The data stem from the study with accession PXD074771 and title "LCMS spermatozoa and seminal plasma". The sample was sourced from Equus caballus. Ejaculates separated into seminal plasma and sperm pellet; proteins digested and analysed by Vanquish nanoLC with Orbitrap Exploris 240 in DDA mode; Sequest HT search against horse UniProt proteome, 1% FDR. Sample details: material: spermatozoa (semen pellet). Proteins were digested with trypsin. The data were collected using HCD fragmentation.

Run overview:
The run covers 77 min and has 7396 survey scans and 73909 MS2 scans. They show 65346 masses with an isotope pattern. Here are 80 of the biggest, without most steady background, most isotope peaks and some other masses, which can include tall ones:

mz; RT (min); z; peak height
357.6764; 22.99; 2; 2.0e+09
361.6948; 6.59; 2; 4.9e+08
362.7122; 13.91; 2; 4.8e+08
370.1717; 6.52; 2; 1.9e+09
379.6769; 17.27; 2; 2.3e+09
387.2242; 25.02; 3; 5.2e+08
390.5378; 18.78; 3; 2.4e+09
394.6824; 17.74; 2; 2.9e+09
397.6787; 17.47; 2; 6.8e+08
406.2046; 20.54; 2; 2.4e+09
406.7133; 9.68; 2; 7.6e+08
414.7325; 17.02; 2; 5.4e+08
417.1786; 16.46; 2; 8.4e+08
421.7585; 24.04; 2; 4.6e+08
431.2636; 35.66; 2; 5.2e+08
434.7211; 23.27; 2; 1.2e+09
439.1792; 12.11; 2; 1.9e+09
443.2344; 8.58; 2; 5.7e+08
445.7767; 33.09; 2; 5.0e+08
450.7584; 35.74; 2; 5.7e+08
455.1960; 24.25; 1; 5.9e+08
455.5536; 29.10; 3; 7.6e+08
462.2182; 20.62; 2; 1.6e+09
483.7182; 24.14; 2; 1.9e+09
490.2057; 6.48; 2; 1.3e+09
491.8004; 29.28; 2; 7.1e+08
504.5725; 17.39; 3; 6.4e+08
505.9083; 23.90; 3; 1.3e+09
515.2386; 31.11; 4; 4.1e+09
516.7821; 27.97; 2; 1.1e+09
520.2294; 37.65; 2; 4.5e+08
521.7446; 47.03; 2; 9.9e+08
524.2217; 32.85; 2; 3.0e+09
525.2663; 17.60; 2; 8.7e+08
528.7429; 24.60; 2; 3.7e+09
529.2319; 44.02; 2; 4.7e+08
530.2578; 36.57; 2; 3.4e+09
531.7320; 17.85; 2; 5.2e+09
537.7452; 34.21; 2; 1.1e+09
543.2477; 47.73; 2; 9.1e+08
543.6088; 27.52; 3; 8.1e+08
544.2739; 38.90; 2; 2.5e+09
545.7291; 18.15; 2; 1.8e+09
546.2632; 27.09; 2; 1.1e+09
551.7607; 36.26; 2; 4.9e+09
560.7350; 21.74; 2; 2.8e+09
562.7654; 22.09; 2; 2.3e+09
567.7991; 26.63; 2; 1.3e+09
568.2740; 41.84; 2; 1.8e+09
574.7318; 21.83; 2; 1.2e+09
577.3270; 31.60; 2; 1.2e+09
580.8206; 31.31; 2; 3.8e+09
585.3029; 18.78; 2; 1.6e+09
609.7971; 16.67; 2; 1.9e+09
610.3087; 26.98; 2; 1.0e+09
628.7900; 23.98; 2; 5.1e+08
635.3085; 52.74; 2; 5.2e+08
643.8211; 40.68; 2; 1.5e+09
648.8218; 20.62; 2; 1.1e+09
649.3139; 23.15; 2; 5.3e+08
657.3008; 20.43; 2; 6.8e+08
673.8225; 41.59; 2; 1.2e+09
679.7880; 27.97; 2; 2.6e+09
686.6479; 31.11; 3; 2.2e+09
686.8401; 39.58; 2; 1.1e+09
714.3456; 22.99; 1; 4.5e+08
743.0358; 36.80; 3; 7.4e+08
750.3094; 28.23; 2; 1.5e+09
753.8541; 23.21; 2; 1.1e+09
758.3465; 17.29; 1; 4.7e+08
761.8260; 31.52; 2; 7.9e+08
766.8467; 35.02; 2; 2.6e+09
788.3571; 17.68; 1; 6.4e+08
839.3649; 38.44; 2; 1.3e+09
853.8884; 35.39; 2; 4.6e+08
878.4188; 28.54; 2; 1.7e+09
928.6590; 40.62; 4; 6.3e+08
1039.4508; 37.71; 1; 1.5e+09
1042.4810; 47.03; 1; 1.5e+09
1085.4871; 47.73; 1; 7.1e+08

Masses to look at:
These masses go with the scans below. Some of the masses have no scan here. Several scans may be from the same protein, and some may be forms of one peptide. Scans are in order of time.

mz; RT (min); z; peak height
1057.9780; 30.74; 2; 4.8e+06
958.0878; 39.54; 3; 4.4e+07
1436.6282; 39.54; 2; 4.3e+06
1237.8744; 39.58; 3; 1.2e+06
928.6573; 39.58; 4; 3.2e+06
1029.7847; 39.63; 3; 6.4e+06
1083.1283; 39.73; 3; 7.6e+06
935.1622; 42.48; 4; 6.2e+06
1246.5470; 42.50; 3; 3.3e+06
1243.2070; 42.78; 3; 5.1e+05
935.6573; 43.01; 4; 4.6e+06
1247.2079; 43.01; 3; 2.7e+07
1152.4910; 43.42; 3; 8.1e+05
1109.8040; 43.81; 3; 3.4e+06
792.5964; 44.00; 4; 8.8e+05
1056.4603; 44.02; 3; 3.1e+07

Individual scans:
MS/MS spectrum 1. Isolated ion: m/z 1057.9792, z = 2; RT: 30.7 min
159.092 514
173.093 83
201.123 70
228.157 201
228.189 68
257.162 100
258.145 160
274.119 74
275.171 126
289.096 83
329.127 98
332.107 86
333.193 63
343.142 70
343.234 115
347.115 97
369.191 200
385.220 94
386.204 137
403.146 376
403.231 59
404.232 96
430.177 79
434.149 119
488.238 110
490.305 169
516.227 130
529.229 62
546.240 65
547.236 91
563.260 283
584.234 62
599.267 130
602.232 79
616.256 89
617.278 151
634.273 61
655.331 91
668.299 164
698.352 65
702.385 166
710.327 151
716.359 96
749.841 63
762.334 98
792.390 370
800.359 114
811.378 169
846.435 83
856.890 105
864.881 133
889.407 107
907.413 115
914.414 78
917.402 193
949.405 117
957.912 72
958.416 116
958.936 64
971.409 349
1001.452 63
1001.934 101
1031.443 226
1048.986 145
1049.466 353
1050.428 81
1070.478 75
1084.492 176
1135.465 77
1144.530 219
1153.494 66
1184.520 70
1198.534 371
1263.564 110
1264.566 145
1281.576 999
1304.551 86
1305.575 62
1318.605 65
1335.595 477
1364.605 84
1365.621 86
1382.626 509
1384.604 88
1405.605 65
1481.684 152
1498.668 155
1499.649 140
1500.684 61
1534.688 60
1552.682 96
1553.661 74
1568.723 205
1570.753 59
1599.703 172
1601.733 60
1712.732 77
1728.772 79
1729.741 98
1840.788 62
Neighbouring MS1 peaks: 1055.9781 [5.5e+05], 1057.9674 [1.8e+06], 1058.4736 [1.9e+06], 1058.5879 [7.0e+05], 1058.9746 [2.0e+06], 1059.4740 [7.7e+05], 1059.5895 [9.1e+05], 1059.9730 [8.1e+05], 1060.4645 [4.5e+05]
Matched peaks:
y2 275.171
y3 403.231
y4 563.260
y5 710.327
y6 811.378
y7 971.409
y8 1084.492
y9 1198.534
y10 1335.595
y10++ 668.299
y11 1498.668
y11++ 749.841
y12 1599.703
y12++ 800.359
y13++ 856.890
y14++ 914.414
b2 173.093
b4 403.146
b5 516.227
b6 617.278
b8 917.402
b9 1031.443
b10 1144.530
b11 1304.551
b12 1405.605
b13 1552.682
y2-H2O 257.162
y2-NH3 258.145
y3-H2O 385.220
y3-NH3 386.204
y4-NH3 546.240
b6-H2O 599.267
b7-H2O 762.334
a5 488.238
a8 889.407
int. C[Carbamidomethyl]Q 289.096
int. TDD 332.107
Candidate: ATDDITYHNIC[Carbamidomethyl]TFC[Carbamidomethyl]QQK (confidence 90%)

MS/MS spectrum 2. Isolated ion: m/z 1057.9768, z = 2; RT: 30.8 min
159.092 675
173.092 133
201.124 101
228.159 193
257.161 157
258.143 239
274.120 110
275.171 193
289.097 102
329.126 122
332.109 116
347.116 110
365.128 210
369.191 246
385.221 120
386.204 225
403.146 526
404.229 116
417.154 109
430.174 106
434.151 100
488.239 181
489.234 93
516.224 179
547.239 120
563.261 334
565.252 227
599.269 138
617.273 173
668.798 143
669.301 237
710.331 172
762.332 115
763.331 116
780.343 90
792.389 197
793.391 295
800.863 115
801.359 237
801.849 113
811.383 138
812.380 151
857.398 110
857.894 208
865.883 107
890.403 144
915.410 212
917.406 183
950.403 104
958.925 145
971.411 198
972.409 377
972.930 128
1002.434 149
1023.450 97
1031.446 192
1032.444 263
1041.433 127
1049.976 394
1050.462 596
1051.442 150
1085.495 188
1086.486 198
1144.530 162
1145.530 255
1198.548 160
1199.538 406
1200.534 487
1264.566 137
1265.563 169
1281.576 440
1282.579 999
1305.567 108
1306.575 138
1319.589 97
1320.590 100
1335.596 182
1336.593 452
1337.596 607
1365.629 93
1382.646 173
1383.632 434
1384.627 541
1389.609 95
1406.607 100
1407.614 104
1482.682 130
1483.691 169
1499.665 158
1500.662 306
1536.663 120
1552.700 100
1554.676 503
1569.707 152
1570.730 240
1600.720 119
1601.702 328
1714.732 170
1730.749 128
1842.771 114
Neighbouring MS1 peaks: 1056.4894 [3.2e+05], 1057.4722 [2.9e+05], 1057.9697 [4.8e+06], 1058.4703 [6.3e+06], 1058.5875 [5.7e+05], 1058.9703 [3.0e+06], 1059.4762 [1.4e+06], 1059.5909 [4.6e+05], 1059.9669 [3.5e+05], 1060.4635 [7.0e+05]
Same precursor as scan 1 and at about the same time. The peaks in common include that scan's b13, y2, y4, y5, y6, y7, y9 and y10.
Matched peaks:
y2 275.171
y4 563.261
y5 710.331
y6 811.383
y7 971.411
y9 1198.548
y10 1335.596
b2 173.092
b4 403.146
b5 516.224
b6 617.273
b7 780.343
b8 917.406
b9 1031.446
b10 1144.530
b13 1552.700
y2-H2O 257.161
y2-NH3 258.143
y3-H2O 385.221
y3-NH3 386.204
b6-H2O 599.269
b7-H2O 762.332
a5 488.239
Candidate: ATDDITYHNIC[Carbamidomethyl]TFC[Carbamidomethyl]QQK (confidence 90%)

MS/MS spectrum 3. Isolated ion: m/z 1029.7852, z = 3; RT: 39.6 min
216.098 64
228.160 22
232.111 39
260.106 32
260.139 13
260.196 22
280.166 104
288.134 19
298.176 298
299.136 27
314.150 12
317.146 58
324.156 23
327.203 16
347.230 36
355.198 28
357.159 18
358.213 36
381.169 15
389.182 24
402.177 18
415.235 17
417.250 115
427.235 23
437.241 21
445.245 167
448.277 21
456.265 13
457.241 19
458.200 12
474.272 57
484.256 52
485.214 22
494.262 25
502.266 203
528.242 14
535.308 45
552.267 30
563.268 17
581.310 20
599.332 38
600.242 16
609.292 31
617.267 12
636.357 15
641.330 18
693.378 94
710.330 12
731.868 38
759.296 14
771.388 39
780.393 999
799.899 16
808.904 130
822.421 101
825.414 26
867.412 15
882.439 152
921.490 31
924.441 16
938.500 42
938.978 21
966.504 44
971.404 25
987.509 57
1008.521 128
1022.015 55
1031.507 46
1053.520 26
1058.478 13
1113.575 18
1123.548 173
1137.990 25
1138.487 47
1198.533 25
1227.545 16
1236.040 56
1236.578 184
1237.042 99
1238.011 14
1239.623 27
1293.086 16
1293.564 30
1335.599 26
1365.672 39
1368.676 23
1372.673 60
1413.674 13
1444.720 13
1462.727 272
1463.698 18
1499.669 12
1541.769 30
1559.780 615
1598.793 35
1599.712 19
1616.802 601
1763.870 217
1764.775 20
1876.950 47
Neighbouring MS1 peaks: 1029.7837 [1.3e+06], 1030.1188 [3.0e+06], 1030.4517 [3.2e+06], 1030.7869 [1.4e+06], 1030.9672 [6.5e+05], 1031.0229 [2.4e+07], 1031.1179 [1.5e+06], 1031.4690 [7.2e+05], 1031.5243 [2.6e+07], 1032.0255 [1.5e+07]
Relative to scan 1, this peptide measures about 972.39 Da heavier. The peaks in common include that scan's y4, y5, y7, y9, y10 and y12. Moved by the same mass, divided by the ion's charge: scan 1's y11++ to 1236.040 (y20++ here).
Matched peaks:
y4 563.268
y5 710.330
y7 971.404
y9 1198.533
y10 1335.599
y12 1599.712
y18++ 1137.990
y20++ 1236.040
y21++ 1293.086
b2 216.098
b3 317.146
b5 617.267
y20-NH3++ 1227.545
b3-H2O 299.136
b4-H2O 485.214
b5-NH3 600.242
y18++ M+1 1138.487
Candidate: TNTWNPVC[Carbamidomethyl]ATDDITYHNIC[Carbamidomethyl]TFC[Carbamidomethyl]QQK (confidence 90%)

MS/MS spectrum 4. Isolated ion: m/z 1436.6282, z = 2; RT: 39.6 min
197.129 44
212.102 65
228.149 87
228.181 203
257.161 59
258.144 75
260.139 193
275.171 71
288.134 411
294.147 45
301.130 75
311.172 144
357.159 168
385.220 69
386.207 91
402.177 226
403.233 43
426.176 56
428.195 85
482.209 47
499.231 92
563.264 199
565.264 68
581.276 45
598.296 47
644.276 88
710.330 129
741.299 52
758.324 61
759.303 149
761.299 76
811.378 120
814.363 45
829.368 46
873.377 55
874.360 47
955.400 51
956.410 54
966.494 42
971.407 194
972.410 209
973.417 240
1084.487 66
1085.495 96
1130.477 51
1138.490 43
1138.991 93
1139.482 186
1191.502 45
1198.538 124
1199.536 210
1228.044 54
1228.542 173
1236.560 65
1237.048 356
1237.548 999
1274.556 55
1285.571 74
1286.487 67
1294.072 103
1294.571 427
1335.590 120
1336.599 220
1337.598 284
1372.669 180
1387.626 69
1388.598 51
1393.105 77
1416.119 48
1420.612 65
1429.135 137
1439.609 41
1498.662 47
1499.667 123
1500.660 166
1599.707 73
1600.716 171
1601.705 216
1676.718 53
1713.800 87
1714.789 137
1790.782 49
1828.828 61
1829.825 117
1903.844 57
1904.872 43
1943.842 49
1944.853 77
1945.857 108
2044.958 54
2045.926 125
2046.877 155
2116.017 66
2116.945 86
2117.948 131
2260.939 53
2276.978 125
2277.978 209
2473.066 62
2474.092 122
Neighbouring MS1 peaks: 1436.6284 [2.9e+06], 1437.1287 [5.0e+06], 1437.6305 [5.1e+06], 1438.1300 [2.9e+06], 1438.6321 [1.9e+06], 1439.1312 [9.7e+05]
Against scan 3, the neutral mass is about 215.09 Da lighter. Recurring here: scan 3's y4, y5, y7, y9, y10 and y12. Shifted by that mass: that scan's b5 to 402.177 (b3 here).
Matched peaks:
y2 275.171
y3 403.233
y4 563.264
y5 710.330
y6 811.378
y7 971.407
y8 1084.487
y9 1198.538
y10 1335.590
y11 1498.662
y12 1599.707
b2 288.134
b3 402.177
b4 499.231
b5 598.296
b6 758.324
b7 829.368
y2-H2O 257.161
y2-NH3 258.144
y3-H2O 385.220
y3-NH3 386.207
b4-NH3 482.209
b5-NH3 581.276
b6-NH3 741.299
a2 260.139
int. NPV 311.172
int. PVC[Carbamidomethyl] 357.159
int. PVC[Carbamidomethyl]A 428.195
int. PVC[Carbamidomethyl]ATD 644.276
y7 M+1 972.410
y7 M+2 973.417
Candidate: TWNPVC[Carbamidomethyl]ATDDITYHNIC[Carbamidomethyl]TFC[Carbamidomethyl]QQK (confidence 99%)

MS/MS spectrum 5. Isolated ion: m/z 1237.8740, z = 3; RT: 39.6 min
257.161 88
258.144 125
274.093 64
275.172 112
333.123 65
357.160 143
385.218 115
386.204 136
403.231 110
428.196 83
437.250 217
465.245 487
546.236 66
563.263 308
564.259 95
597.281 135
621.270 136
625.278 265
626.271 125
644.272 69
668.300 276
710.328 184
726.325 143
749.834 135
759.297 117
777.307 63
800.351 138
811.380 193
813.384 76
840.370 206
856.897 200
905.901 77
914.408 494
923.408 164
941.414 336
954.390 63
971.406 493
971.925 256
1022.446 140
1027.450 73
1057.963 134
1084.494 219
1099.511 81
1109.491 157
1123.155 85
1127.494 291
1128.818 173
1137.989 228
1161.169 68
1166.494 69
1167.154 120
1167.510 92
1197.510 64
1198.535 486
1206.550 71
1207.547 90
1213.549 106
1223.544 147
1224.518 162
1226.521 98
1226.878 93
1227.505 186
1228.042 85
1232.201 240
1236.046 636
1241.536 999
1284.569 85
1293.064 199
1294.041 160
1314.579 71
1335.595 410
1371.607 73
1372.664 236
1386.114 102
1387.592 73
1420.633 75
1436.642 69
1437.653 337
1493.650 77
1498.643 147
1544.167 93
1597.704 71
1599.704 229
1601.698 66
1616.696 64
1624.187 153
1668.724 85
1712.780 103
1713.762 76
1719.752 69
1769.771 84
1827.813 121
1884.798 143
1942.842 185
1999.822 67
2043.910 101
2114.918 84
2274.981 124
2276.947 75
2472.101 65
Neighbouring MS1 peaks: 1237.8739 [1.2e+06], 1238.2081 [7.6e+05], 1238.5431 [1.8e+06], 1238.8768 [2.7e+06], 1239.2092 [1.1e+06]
Compared with scan 3, this peptide measures about 624.27 Da heavier. The peaks in common include that scan's y5, y7, y9, y10, y12, y18++, y20++ and y21++. Shifted by that mass: scan 3's b2 to 840.370 (b7 here), b3 to 941.414 (b8 here), b5 to 1241.536 (b10 here).
Matched peaks:
y2 275.172
y3 403.231
y4 563.263
y5 710.328
y6 811.380
y7 971.406
y8 1084.494
y9 1198.535
y10 1335.595
y10++ 668.300
y11 1498.643
y11++ 749.834
y12 1599.704
y12++ 800.351
y13 1712.780
y13++ 856.897
y14 1827.813
y14++ 914.408
y15 1942.842
y15++ 971.925
y16 2043.910
y16++ 1022.446
y17 2114.918
y17++ 1057.963
y18 2274.981
y18++ 1137.989
y20++ 1236.046
y21++ 1293.064
y22++ 1386.114
y23++ 1436.642
y24++ 1493.650
y25++ 1544.167
y26++ 1624.187
y27+++ 1128.818
b4 465.245
b5 625.278
b6 726.325
b7 840.370
b8 941.414
b9 1127.494
b9++ 564.259
b10 1241.536
b10++ 621.270
b12 1437.653
b13 1597.704
b14 1668.724
b15 1769.771
b16 1884.798
b17 1999.822
b22++ 1314.579
y2-H2O 257.161
y2-NH3 258.144
y3-H2O 385.218
y3-NH3 386.204
y4-NH3 546.236
y7-NH3 954.390
y14-NH3++ 905.901
y21-NH3++ 1284.569
b8-H2O 923.408
b9-H2O 1109.491
b10-H2O 1223.544
b10-NH3 1224.518
b12-NH3 1420.633
a4 437.250
a5 597.281
a10 1213.549
parent-NH3+++ 1232.201
int. C[Carbamidomethyl]AT 333.123
int. PVC[Carbamidomethyl] 357.160
int. PVC[Carbamidomethyl]A 428.196
int. PVC[Carbamidomethyl]ATD 644.272
Candidate: DVLHC[Carbamidomethyl]TNTWNPVC[Carbamidomethyl]ATDDITYHNIC[Carbamidomethyl]TFC[Carbamidomethyl]QQK (confidence 99%)

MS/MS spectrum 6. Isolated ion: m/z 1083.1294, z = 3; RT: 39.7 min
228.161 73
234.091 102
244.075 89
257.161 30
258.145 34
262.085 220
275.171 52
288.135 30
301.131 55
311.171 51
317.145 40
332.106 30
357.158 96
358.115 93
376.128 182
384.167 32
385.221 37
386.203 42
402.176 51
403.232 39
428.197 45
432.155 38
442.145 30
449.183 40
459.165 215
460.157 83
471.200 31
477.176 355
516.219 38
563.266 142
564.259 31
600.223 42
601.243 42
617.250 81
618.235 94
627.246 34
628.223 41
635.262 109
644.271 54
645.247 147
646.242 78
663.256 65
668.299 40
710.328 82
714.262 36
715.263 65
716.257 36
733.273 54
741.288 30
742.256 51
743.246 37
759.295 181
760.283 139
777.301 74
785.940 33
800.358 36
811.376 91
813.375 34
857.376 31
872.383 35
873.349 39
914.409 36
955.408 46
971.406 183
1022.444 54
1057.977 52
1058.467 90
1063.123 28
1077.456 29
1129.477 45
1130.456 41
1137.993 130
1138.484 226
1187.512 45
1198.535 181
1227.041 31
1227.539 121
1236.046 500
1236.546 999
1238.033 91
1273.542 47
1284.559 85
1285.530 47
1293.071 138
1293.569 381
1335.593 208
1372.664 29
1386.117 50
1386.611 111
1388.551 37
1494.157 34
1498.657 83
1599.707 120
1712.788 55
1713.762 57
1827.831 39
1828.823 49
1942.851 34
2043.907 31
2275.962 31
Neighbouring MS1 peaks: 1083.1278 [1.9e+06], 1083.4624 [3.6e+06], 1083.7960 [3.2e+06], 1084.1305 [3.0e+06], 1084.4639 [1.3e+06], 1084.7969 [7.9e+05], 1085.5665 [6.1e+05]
Against scan 3, the neutral mass is about 160.03 Da heavier. Shared peaks include scan 3's y5, y7, y9, y10, y12, y18++, y20++ and y21++. Moved by the same mass: scan 3's b2 to 376.128 (b3 here), b3 to 477.176 (b4 here), b5 to 777.301 (b6 here).
Matched peaks:
y2 275.171
y3 403.232
y4 563.266
y5 710.328
y6 811.376
y7 971.406
y9 1198.535
y10 1335.593
y10++ 668.299
y11 1498.657
y12 1599.707
y12++ 800.358
y13 1712.788
y14 1827.831
y14++ 914.409
y15 1942.851
y16 2043.907
y16++ 1022.444
y17++ 1057.977
y18++ 1137.993
y19++ 1187.512
y20++ 1236.046
y21++ 1293.071
y22++ 1386.117
b2 262.085
b3 376.128
b4 477.176
b5 663.256
b6 777.301
y2-H2O 257.161
y2-NH3 258.145
y3-H2O 385.221
y3-NH3 386.203
y18-NH3++ 1129.477
y20-H2O++ 1227.041
y20-NH3++ 1227.539
y21-NH3++ 1284.559
b2-H2O 244.075
b3-H2O 358.115
b4-H2O 459.165
b4-NH3 460.157
b5-H2O 645.247
b6-H2O 759.295
b6-NH3 760.283
b8-H2O 955.408
a2 234.091
a4 449.183
a5 635.262
parent-NH3+++ 1077.456
int. TW 288.135
int. WN 301.131
int. NPV 311.171
int. TNT 317.145
int. TDD 332.106
int. PVC[Carbamidomethyl] 357.158
int. NTW-H2O 384.167
int. NTW 402.176
int. PVC[Carbamidomethyl]A 428.197
int. NPVC[Carbamidomethyl] 471.200
int. NTWN 516.219
int. PVC[Carbamidomethyl]ATD 644.271
y20++ M+1 1236.546
y21++ M+1 1293.569
y22++ M+1 1386.611
y14 M+1 1828.823
Candidate: C[Carbamidomethyl]TNTWNPVC[Carbamidomethyl]ATDDITYHNIC[Carbamidomethyl]TFC[Carbamidomethyl]QQK (confidence 99%)

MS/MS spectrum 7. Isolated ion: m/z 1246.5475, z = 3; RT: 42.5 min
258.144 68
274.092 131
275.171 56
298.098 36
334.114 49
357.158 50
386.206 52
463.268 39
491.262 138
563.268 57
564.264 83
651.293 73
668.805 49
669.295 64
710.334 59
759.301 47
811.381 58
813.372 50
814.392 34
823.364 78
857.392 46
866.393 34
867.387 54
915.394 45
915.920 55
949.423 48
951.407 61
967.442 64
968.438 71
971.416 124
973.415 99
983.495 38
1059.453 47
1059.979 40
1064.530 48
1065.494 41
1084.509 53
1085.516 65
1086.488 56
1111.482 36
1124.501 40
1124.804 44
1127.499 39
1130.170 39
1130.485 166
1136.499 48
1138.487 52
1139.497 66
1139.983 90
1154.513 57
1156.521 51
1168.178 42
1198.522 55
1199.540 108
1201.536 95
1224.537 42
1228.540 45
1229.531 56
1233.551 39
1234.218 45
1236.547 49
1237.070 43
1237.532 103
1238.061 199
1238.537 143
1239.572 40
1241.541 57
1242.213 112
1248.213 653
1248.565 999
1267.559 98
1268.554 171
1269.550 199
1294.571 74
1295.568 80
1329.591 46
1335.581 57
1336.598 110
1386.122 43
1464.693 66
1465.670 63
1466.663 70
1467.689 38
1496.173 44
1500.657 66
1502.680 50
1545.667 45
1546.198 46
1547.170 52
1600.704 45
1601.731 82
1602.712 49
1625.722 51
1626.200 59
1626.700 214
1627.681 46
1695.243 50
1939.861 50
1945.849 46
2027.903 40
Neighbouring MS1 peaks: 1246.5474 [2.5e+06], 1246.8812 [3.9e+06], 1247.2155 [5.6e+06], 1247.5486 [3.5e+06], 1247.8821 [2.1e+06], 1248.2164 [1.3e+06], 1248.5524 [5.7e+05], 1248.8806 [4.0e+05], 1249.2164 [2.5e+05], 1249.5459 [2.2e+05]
Matched peaks:
y2 275.171
y4 563.268
y5 710.334
y6 811.381
y7 971.416
y8 1084.509
y9 1198.522
y10 1335.581
y22++ 1386.122
y29+++ 1199.540
b4 491.262
b5 651.293
b7 866.393
b8 967.442
b10 1267.559
y2-NH3 258.144
y3-NH3 386.206
b8-H2O 949.423
b9-NH3 1136.499
b19-H2O++ 1111.482
a4 463.268
a10 1239.572
b8 M+1 968.438
y8 M+1 1085.516
Candidate: [Delta:H(2)C(2)]-DVLHC[Carbamidomethyl]TNTWNPVC[Carbamidomethyl]ATDDITYHNIC[Carbamidomethyl]TFC[Carbamidomethyl]QQK (confidence 35%); anything else (confidence 65%)

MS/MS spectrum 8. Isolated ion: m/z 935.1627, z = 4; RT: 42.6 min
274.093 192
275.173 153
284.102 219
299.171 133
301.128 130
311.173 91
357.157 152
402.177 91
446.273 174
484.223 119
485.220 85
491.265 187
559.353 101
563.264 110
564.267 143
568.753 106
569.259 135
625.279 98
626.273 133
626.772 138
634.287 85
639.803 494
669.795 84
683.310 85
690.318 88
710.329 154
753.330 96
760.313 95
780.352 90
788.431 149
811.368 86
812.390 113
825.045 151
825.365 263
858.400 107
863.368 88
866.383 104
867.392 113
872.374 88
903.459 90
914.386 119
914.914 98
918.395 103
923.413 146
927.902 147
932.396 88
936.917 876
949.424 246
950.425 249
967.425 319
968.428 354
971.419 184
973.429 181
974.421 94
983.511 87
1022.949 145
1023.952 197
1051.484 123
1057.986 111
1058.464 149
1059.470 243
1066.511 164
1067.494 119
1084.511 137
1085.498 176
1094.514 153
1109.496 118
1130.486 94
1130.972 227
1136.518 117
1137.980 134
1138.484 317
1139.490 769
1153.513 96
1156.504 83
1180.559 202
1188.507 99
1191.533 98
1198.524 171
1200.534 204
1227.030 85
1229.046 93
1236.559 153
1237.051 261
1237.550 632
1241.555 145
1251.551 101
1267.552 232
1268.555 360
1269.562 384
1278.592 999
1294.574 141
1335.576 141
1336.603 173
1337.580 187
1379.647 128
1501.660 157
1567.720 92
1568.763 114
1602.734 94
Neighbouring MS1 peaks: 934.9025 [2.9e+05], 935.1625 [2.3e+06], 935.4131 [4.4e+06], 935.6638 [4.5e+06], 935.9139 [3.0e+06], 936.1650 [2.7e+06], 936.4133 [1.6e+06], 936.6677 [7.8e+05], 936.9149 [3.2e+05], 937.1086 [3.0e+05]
Compared with scan 5, the neutral mass is about 26.02 Da heavier. Recurring here: that scan's y5, y6, y7, y8, y9, y10, y17++ and y18++. Shifted by that mass: that scan's b4 to 491.265, b7 to 866.383, b8 to 967.425, b9 to 1153.513, b10 to 1267.552.
Matched peaks:
y2 275.173
y4 563.264
y5 710.329
y6 811.368
y7 971.419
y8 1084.511
y9 1198.524
y10 1335.576
y17++ 1057.986
y18++ 1137.980
b4 491.265
b7 866.383
b8 967.425
b8++ 484.223
b9 1153.513
b10 1267.552
b10++ 634.287
y20-H2O++ 1227.030
b8-H2O 949.424
b9-NH3++ 568.753
b10-H2O++ 625.279
b9-NH3++ M+1 569.259
b7 M+1 867.392
b8-H2O M+1 950.425
b8 M+1 968.428
y18++ M+1 1138.484
b10 M+1 1268.555
b10 M+2 1269.562
Candidate: [Delta:H(2)C(2)]-DVLHC[Carbamidomethyl]TNTWNPVC[Carbamidomethyl]ATDDITYHNIC[Carbamidomethyl]TFC[Carbamidomethyl]QQK (confidence 55%); anything else (confidence 45%)

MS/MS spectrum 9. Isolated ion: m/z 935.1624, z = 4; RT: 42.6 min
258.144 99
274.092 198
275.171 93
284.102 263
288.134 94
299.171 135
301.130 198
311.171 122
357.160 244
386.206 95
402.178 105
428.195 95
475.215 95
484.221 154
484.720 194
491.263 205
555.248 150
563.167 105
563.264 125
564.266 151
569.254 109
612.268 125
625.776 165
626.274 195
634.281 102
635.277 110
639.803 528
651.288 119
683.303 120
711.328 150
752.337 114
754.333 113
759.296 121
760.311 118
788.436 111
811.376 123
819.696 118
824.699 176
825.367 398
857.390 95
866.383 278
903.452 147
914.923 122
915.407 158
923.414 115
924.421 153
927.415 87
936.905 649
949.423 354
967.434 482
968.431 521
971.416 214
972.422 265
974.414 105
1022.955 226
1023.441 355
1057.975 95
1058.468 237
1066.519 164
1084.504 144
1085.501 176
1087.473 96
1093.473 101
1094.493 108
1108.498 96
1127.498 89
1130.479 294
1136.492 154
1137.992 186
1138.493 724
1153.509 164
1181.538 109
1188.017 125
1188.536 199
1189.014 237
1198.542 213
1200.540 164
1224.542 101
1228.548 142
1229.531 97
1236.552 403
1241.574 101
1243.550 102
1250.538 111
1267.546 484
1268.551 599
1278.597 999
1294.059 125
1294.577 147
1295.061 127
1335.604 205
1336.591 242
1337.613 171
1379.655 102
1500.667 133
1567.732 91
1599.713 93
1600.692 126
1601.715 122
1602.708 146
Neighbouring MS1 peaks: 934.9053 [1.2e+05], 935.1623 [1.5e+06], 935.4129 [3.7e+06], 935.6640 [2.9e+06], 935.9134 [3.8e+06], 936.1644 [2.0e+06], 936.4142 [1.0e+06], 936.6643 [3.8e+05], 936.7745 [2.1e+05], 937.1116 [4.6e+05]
Compared with scan 5, this peptide measures about 26.02 Da heavier. The peaks in common include scan 5's y6, y7, y8, y9, y10, y12, y17++ and y18++. Moved by the same mass: that scan's b4 to 491.263, b5 to 651.288, b6 to 752.337, b7 to 866.383, b8 to 967.434.
Matched peaks:
y2 275.171
y4 563.264
y6 811.376
y7 971.416
y8 1084.504
y9 1198.542
y10 1335.604
y12 1599.713
y17++ 1057.975
y18++ 1137.992
y22+++ 924.421
b4 491.263
b5 651.288
b6 752.337
b7 866.383
b8 967.434
b8++ 484.221
b9 1153.509
b10 1267.546
b10++ 634.281
y2-NH3 258.144
y3-NH3 386.206
b8-H2O 949.423
b8-H2O++ 475.215
b9-NH3 1136.492
b10-NH3 1250.538
b10-NH3++ 625.776
int. NPV 311.171
int. PVC[Carbamidomethyl] 357.160
int. NTW 402.178
int. PVC[Carbamidomethyl]A 428.195
b10-NH3++ M+1 626.274
b8 M+1 968.431
y17++ M+1 1058.468
y8 M+1 1085.501
b10 M+1 1268.551
Candidate: [Delta:H(2)C(2)]-DVLHC[Carbamidomethyl]TNTWNPVC[Carbamidomethyl]ATDDITYHNIC[Carbamidomethyl]TFC[Carbamidomethyl]QQK (confidence 75%); anything else (confidence 25%)

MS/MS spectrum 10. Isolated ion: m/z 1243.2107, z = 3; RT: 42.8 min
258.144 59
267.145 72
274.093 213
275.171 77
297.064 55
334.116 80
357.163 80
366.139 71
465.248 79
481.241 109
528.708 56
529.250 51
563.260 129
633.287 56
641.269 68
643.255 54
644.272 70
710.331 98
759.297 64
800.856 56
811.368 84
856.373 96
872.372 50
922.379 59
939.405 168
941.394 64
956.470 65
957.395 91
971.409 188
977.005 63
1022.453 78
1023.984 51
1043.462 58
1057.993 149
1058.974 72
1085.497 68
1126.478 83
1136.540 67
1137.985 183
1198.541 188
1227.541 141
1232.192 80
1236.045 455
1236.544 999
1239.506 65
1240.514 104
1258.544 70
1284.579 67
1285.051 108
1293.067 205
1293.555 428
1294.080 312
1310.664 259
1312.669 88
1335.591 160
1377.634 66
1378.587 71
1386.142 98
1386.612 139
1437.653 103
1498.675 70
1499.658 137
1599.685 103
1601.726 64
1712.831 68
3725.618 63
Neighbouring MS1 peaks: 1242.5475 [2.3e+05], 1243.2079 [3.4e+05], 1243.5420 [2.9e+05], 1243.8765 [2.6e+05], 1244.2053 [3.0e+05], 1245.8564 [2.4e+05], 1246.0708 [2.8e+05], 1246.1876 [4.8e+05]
Against scan 5, the neutral mass is about 16.01 Da heavier. Recurring here: that scan's y9, y10, y11, y12, y16++, y18++, y20++ and y21++. Moved by the same mass: that scan's b7 to 856.373.
Matched peaks:
y2 275.171
y4 563.260
y5 710.331
y6 811.368
y7 971.409
y9 1198.541
y10 1335.591
y11 1498.675
y12 1599.685
y16++ 1022.453
y18++ 1137.985
y20++ 1236.045
y21++ 1293.067
b4 481.241
b5 641.269
b7 856.373
b8 957.395
y2-NH3 258.144
y20-NH3++ 1227.541
b8-H2O 939.405
b9-NH3 1126.478
b10-H2O 1239.506
b10-NH3 1240.514
int. PVC[Carbamidomethyl]ATD 644.272
y20++ M+1 1236.544
Candidate: DVLH[Oxidation]C[Carbamidomethyl]TNTWNPVC[Carbamidomethyl]ATDDITYHNIC[Carbamidomethyl]TFC[Carbamidomethyl]QQK (confidence 70%); anything else (confidence 30%)

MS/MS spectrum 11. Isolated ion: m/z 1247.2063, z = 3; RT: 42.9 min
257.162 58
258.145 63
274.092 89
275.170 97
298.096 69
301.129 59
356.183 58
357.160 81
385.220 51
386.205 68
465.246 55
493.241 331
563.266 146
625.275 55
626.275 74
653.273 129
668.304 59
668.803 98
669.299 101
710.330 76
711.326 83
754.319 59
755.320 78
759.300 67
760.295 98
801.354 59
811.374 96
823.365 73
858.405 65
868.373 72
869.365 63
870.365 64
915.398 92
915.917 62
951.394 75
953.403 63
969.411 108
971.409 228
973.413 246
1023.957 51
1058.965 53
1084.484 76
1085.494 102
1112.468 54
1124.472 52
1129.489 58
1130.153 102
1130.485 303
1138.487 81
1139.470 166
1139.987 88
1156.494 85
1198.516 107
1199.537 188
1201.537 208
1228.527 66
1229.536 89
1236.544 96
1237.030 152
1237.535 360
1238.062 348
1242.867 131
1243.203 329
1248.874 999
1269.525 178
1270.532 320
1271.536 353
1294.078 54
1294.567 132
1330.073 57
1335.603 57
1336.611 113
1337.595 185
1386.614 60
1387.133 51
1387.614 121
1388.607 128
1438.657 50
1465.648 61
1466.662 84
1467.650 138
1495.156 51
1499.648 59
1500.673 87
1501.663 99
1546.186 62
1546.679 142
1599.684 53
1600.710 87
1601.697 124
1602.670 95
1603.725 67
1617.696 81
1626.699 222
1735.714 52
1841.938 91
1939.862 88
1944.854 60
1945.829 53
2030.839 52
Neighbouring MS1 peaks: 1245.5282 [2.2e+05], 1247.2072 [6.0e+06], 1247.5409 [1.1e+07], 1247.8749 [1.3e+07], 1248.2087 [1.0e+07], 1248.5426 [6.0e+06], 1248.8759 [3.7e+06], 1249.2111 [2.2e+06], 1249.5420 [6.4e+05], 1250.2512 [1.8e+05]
Relative to scan 5, the neutral mass is about 28.00 Da heavier. Recurring here: that scan's y5, y6, y7, y8, y9, y10, y10++ and y12. Shifted by that mass: scan 5's b4 to 493.241, b5 to 653.273, b6 to 754.319, b7 to 868.373, b8 to 969.411.
Matched peaks:
y2 275.170
y4 563.266
y5 710.330
y6 811.374
y7 971.409
y8 1084.484
y9 1198.516
y10 1335.603
y10++ 668.304
y12 1599.684
y29+++ 1199.537
b3 356.183
b4 493.241
b5 653.273
b6 754.319
b7 868.373
b8 969.411
b10 1269.525
b12 1465.648
b21++ 1271.536
y2-H2O 257.162
y2-NH3 258.145
y3-H2O 385.220
y3-NH3 386.205
y7-H2O 953.403
y18-NH3++ 1129.489
b8-H2O 951.394
b10-H2O++ 626.275
b19-H2O++ 1112.468
a4 465.246
a5 625.275
int. PVC[Carbamidomethyl] 357.160
y8 M+1 1085.494
b12 M+1 1466.662
Candidate: [Formyl]-DVLHC[Carbamidomethyl]TNTWNPVC[Carbamidomethyl]ATDDITYHNIC[Carbamidomethyl]TFC[Carbamidomethyl]QQK (confidence 80%); anything else (confidence 20%)

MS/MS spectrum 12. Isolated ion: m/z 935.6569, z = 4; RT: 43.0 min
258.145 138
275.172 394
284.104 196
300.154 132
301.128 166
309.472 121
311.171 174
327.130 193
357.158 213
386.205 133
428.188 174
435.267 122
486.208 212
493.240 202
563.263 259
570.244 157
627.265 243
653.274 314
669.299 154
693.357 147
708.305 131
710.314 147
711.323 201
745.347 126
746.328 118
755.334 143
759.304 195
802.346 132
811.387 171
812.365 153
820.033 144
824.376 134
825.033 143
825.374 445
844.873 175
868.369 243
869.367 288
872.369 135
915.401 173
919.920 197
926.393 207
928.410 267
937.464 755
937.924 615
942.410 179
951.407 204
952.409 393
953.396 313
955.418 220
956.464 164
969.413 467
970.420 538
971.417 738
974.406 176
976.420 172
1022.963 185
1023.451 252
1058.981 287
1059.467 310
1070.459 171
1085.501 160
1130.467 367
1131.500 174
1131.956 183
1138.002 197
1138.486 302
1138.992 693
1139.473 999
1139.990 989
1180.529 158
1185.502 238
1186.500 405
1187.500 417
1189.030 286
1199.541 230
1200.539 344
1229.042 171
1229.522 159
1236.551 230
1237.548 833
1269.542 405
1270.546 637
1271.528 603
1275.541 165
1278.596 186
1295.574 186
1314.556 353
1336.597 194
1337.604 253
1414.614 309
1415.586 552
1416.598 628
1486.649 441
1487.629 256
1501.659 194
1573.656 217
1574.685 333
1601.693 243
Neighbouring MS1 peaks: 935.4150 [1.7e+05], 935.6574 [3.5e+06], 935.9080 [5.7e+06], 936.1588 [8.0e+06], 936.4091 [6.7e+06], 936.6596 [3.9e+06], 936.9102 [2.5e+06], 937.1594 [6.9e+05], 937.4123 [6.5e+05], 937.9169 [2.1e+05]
Matched peaks:
y2 275.172
y4 563.263
y6 811.387
y7 971.417
y7++ 486.208
y18++ 1138.002
y19++ 1187.500
y20+++ 824.376
y29+++ 1199.541
b4 493.240
b5 653.274
b7 868.369
b8 969.413
b10 1269.542
b21++ 1271.528
y2-NH3 258.145
y3-NH3 386.205
y7-H2O 953.396
y9-H2O 1180.529
b8-H2O 951.407
int. NPV 311.171
int. PVC[Carbamidomethyl] 357.158
b8 M+1 970.420
Candidate: [Formyl]-DVLHC[Carbamidomethyl]TNTWNPVC[Carbamidomethyl]ATDDITYHNIC[Carbamidomethyl]TFC[Carbamidomethyl]QQK (confidence 40%); anything else (confidence 60%)

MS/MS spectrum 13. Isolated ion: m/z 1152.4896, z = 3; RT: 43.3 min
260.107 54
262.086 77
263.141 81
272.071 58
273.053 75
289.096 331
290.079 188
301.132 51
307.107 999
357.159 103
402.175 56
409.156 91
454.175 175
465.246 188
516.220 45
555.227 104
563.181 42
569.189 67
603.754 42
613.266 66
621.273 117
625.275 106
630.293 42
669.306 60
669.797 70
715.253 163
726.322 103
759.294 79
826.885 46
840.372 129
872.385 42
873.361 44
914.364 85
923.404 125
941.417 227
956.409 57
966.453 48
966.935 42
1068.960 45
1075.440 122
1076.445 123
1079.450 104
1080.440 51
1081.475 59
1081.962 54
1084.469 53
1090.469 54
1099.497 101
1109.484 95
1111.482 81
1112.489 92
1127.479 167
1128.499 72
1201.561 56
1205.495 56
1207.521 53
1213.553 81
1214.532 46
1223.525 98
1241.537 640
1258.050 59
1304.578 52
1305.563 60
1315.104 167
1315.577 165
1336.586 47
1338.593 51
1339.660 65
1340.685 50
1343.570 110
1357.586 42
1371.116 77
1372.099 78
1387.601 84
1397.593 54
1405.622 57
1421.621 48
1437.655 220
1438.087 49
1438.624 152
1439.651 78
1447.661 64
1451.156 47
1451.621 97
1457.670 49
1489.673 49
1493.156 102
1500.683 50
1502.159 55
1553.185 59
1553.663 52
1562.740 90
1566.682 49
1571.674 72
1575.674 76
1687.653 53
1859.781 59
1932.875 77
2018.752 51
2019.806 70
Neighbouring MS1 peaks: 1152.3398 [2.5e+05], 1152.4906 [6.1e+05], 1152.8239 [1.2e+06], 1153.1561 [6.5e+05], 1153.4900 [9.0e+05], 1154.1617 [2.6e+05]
Relative to scan 5, the neutral mass is about 256.15 Da lighter. Recurring here: that scan's b5, b6, b7, b8, b9, b10, b10++ and b12. Moved by the same mass: that scan's y4 to 307.107 (y2 here), y5 to 454.175 (y3 here), y6 to 555.227 (y4 here), y7 to 715.253 (y5 here), y10 to 1079.450 (y8 here).
Matched peaks:
y2 307.107
y3 454.175
y4 555.227
y5 715.253
y8 1079.450
y10 1343.570
y12 1571.674
y20++ 1258.050
b4 465.246
b5 625.275
b6 726.322
b7 840.372
b8 941.417
b9 1127.479
b10 1241.537
b10++ 621.273
b11 1338.593
b11++ 669.797
b12 1437.655
b23++ 1371.116
y2-H2O 289.096
y2-NH3 290.079
y11-H2O 1438.624
y12-H2O 1553.663
b8-H2O 923.404
b9-H2O 1109.484
b10-H2O 1223.525
b22-H2O++ 1305.563
b25-NH3++ 1493.156
b26-NH3++ 1566.682
a9 1099.497
int. VC[Carbamidomethyl] 260.107
int. C[Carbamidomethyl]T 262.086
int. WN 301.132
int. PVC[Carbamidomethyl] 357.159
int. NTW 402.175
int. C[Carbamidomethyl]TF 409.156
int. NTWN 516.220
int. C[Carbamidomethyl]TFC[Carbamidomethyl] 569.189
Candidate: DVLHC[Carbamidomethyl]TNTWNPVC[Carbamidomethyl]ATDDITYHNIC[Carbamidomethyl]TFC[Carbamidomethyl]Q (confidence 99%)

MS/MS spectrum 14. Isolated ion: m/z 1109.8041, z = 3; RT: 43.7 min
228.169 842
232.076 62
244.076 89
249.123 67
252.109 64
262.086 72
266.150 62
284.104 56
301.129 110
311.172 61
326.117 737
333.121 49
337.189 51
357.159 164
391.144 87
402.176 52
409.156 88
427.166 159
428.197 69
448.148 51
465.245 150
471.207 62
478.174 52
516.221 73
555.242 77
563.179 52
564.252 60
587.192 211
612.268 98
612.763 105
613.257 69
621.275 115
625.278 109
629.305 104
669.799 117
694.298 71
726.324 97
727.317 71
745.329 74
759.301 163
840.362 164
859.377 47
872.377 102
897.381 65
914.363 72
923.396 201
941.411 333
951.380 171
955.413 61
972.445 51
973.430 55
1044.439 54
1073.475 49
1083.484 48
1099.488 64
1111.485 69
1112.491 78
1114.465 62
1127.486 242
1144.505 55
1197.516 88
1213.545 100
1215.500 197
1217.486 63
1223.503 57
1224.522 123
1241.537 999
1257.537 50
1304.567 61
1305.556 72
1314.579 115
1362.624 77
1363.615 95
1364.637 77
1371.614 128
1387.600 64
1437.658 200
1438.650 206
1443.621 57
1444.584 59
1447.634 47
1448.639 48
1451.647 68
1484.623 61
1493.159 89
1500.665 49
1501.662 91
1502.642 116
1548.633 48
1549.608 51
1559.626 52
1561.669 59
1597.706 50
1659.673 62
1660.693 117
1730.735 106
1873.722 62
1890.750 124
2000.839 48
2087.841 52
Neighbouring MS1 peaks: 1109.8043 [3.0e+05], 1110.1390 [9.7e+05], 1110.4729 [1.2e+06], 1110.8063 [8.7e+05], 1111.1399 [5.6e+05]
Against scan 13, the neutral mass is about 128.06 Da lighter. The peaks in common include scan 13's b6, b7, b8, b9, b10, b10++, b11++ and b12. Shifted by that mass: that scan's y3 to 326.117 (y2 here), y4 to 427.166 (y3 here), y5 to 587.192 (y4 here), y8 to 951.380 (y7 here), y10 to 1215.500 (y9 here).
Matched peaks:
y2 326.117
y3 427.166
y4 587.192
y7 951.380
y8 1114.465
y9 1215.500
y11 1443.621
y13 1659.673
y14 1730.735
y15 1890.750
b4 465.245
b5 625.278
b6 726.324
b7 840.362
b8 941.411
b8++ 471.207
b9 1127.486
b9++ 564.252
b10 1241.537
b10++ 621.275
b11++ 669.799
b12 1437.658
b13 1597.706
b21++ 1257.537
b22++ 1314.579
b25++ 1501.662
y3-H2O 409.156
y15-NH3 1873.722
y25-NH3++ 1548.633
b8-H2O 923.396
b9-H2O++ 555.242
b10-H2O 1223.503
b10-NH3 1224.522
b10-H2O++ 612.268
b10-NH3++ 612.763
b22-H2O++ 1305.556
b25-NH3++ 1493.159
a10 1213.545
int. C[Carbamidomethyl]A 232.076
int. C[Carbamidomethyl]T-H2O 244.076
int. TF 249.123
int. HN 252.109
int. C[Carbamidomethyl]T 262.086
int. WN 301.129
int. NPV 311.172
int. C[Carbamidomethyl]AT 333.121
int. PVC[Carbamidomethyl] 357.159
int. NTW 402.176
int. PVC[Carbamidomethyl]A 428.197
int. C[Carbamidomethyl]ATD 448.148
int. NTWN 516.221
b12 M+1 1438.650
Candidate: DVLHC[Carbamidomethyl]TNTWNPVC[Carbamidomethyl]ATDDITYHNIC[Carbamidomethyl]TFC[Carbamidomethyl] (confidence 99%)

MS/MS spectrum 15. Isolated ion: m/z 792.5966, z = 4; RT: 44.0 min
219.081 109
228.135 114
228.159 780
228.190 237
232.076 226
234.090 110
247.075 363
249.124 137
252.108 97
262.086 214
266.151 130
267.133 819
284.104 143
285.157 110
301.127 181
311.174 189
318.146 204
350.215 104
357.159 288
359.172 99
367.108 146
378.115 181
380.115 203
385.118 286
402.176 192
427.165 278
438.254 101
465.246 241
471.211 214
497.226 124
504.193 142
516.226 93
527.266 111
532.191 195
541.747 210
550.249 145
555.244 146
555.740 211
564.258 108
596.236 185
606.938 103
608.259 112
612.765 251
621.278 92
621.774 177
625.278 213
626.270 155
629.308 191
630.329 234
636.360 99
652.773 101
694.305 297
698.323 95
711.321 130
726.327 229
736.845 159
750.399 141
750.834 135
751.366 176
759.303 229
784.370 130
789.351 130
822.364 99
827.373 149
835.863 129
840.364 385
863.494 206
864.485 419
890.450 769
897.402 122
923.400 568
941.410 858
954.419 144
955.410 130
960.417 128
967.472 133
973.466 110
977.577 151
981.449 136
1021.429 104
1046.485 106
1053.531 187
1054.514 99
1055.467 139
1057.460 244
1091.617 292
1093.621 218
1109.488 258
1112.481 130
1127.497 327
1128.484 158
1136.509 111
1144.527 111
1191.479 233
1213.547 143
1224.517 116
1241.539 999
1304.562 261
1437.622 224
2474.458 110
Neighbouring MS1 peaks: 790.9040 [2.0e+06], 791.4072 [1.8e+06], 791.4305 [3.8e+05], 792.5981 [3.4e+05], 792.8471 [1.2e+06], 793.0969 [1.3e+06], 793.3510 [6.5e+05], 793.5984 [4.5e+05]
Compared with scan 14, the neutral mass is about 160.03 Da lighter. The peaks in common include scan 14's b6, b7, b8, b8++, b9, b9++, b10 and b10++. Shifted by that mass: scan 14's y3 to 267.133 (y2 here), y4 to 427.165 (y3 here), y8 to 954.419 (y7 here), y9 to 1055.467 (y8 here).
Matched peaks:
y2 267.133
y3 427.165
y7 954.419
y8 1055.467
b4 465.246
b5 625.278
b6 726.327
b7 840.364
b8 941.410
b8++ 471.211
b9 1127.497
b9++ 564.258
b10 1241.539
b10++ 621.278
y2-H2O 249.124
y16-NH3++ 955.410
b7-H2O 822.364
b8-H2O 923.400
b9-H2O 1109.488
b9-H2O++ 555.244
b9-NH3++ 555.740
b10-NH3 1224.517
b10-NH3++ 612.765
a10 1213.547
int. NPV 311.174
int. PVC[Carbamidomethyl] 357.159
int. NTW 402.176
Candidate: DVLHC[Carbamidomethyl]TNTWNPVC[Carbamidomethyl]ATDDITYHNIC[Carbamidomethyl]TF (confidence 90%)

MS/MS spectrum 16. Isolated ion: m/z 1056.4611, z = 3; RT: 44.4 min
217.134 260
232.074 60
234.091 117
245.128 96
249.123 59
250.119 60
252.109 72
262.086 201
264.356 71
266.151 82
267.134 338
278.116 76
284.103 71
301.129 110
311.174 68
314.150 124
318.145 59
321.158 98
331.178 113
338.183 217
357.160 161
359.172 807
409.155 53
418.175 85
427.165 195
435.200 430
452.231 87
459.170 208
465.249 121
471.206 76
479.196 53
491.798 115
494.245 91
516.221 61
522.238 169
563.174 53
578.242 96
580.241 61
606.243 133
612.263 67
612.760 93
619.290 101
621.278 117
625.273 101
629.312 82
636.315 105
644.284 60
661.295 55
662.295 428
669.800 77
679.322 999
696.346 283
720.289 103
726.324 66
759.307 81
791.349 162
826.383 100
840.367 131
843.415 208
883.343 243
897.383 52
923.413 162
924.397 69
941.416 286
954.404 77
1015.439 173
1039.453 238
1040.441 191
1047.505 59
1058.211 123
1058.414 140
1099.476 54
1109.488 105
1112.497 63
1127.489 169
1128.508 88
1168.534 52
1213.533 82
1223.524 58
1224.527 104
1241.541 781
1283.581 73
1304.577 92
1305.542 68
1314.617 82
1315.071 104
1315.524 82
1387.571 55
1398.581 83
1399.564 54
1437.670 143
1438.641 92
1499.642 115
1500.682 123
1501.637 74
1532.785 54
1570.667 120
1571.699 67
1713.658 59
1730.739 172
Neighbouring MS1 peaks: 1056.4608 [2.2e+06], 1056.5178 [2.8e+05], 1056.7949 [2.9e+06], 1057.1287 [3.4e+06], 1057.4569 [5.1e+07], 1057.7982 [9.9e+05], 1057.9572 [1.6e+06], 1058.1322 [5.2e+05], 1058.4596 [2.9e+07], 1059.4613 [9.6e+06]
The same neutral mass as scan 15, in a different charge state and at about the same time. Shared peaks include that scan's b8, b8++, b9, b10, b10++, y2, y3 and y7.
Matched peaks:
y2 267.134
y3 427.165
y6 791.349
y7 954.404
y9 1168.534
y10 1283.581
y11 1398.581
y12 1499.642
y13 1570.667
y14 1730.739
b4 465.249
b5 625.273
b6 726.324
b7 840.367
b8 941.416
b8++ 471.206
b9 1127.489
b10 1241.541
b10++ 621.278
b11++ 669.800
b12 1437.670
b25++ 1501.637
y2-H2O 249.123
y3-H2O 409.155
y4-H2O 522.238
y14-NH3 1713.658
b8-H2O 923.413
b8-NH3 924.397
b9-H2O 1109.488
b10-H2O 1223.524
b10-NH3 1224.527
b10-H2O++ 612.263
b10-NH3++ 612.760
b11-NH3++ 661.295
b22-H2O++ 1305.542
int. NPV 311.174
int. PVC[Carbamidomethyl] 357.160
int. NTWN 516.221
Candidate: DVLHC[Carbamidomethyl]TNTWNPVC[Carbamidomethyl]ATDDITYHNIC[Carbamidomethyl]TF (confidence 99%)

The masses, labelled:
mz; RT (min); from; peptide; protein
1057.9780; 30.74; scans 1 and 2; ATDDITYHNIC[Carbamidomethyl]TFC[Carbamidomethyl]QQK; Kazal-like domain-containing protein (A0A3Q2I1A3)
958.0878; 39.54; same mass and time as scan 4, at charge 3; TWNPVC[Carbamidomethyl]ATDDITYHNIC[Carbamidomethyl]TFC[Carbamidomethyl]QQK; Kazal-like domain-containing protein (A0A3Q2I1A3)
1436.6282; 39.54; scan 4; TWNPVC[Carbamidomethyl]ATDDITYHNIC[Carbamidomethyl]TFC[Carbamidomethyl]QQK; Kazal-like domain-containing protein (A0A3Q2I1A3)
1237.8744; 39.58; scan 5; DVLHC[Carbamidomethyl]TNTWNPVC[Carbamidomethyl]ATDDITYHNIC[Carbamidomethyl]TFC[Carbamidomethyl]QQK; Kazal-like domain-containing protein (A0A3Q2I1A3)
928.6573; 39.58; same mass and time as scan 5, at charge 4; DVLHC[Carbamidomethyl]TNTWNPVC[Carbamidomethyl]ATDDITYHNIC[Carbamidomethyl]TFC[Carbamidomethyl]QQK; Kazal-like domain-containing protein (A0A3Q2I1A3)
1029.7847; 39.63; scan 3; TNTWNPVC[Carbamidomethyl]ATDDITYHNIC[Carbamidomethyl]TFC[Carbamidomethyl]QQK; Kazal-like domain-containing protein (A0A3Q2I1A3)
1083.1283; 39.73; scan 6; C[Carbamidomethyl]TNTWNPVC[Carbamidomethyl]ATDDITYHNIC[Carbamidomethyl]TFC[Carbamidomethyl]QQK; Kazal-like domain-containing protein (A0A3Q2I1A3)
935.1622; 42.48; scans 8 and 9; [Delta:H(2)C(2)]-DVLHC[Carbamidomethyl]TNTWNPVC[Carbamidomethyl]ATDDITYHNIC[Carbamidomethyl]TFC[Carbamidomethyl]QQK (uncertain); Kazal-like domain-containing protein (A0A3Q2I1A3), if the peptide is right
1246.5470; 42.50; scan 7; [Delta:H(2)C(2)]-DVLHC[Carbamidomethyl]TNTWNPVC[Carbamidomethyl]ATDDITYHNIC[Carbamidomethyl]TFC[Carbamidomethyl]QQK (only a guess); Kazal-like domain-containing protein (A0A3Q2I1A3), if the peptide is right
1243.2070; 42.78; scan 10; DVLH[Oxidation]C[Carbamidomethyl]TNTWNPVC[Carbamidomethyl]ATDDITYHNIC[Carbamidomethyl]TFC[Carbamidomethyl]QQK (uncertain); Kazal-like domain-containing protein (A0A3Q2I1A3), if the peptide is right
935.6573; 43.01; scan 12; [Formyl]-DVLHC[Carbamidomethyl]TNTWNPVC[Carbamidomethyl]ATDDITYHNIC[Carbamidomethyl]TFC[Carbamidomethyl]QQK (only a guess); Kazal-like domain-containing protein (A0A3Q2I1A3), if the peptide is right
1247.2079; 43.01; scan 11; [Formyl]-DVLHC[Carbamidomethyl]TNTWNPVC[Carbamidomethyl]ATDDITYHNIC[Carbamidomethyl]TFC[Carbamidomethyl]QQK (uncertain); Kazal-like domain-containing protein (A0A3Q2I1A3), if the peptide is right
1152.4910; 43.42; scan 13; DVLHC[Carbamidomethyl]TNTWNPVC[Carbamidomethyl]ATDDITYHNIC[Carbamidomethyl]TFC[Carbamidomethyl]Q; Kazal-like domain-containing protein (A0A3Q2I1A3)
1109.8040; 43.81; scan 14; DVLHC[Carbamidomethyl]TNTWNPVC[Carbamidomethyl]ATDDITYHNIC[Carbamidomethyl]TFC[Carbamidomethyl]; Kazal-like domain-containing protein (A0A3Q2I1A3)
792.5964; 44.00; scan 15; DVLHC[Carbamidomethyl]TNTWNPVC[Carbamidomethyl]ATDDITYHNIC[Carbamidomethyl]TF; Kazal-like domain-containing protein (A0A3Q2I1A3)
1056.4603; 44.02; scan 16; DVLHC[Carbamidomethyl]TNTWNPVC[Carbamidomethyl]ATDDITYHNIC[Carbamidomethyl]TF; Kazal-like domain-containing protein (A0A3Q2I1A3)

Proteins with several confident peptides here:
- Scans 1, 2, 3, 4, 5, 6, 13, 14, 15 and 16: 8 peptides of Kazal-like domain-containing protein (LOC106781590, A0A3Q2I1A3). These scans cover residues 124-153 of its 169 residues. Scans 7, 8, 9, 10, 11 and 12 may belong here too.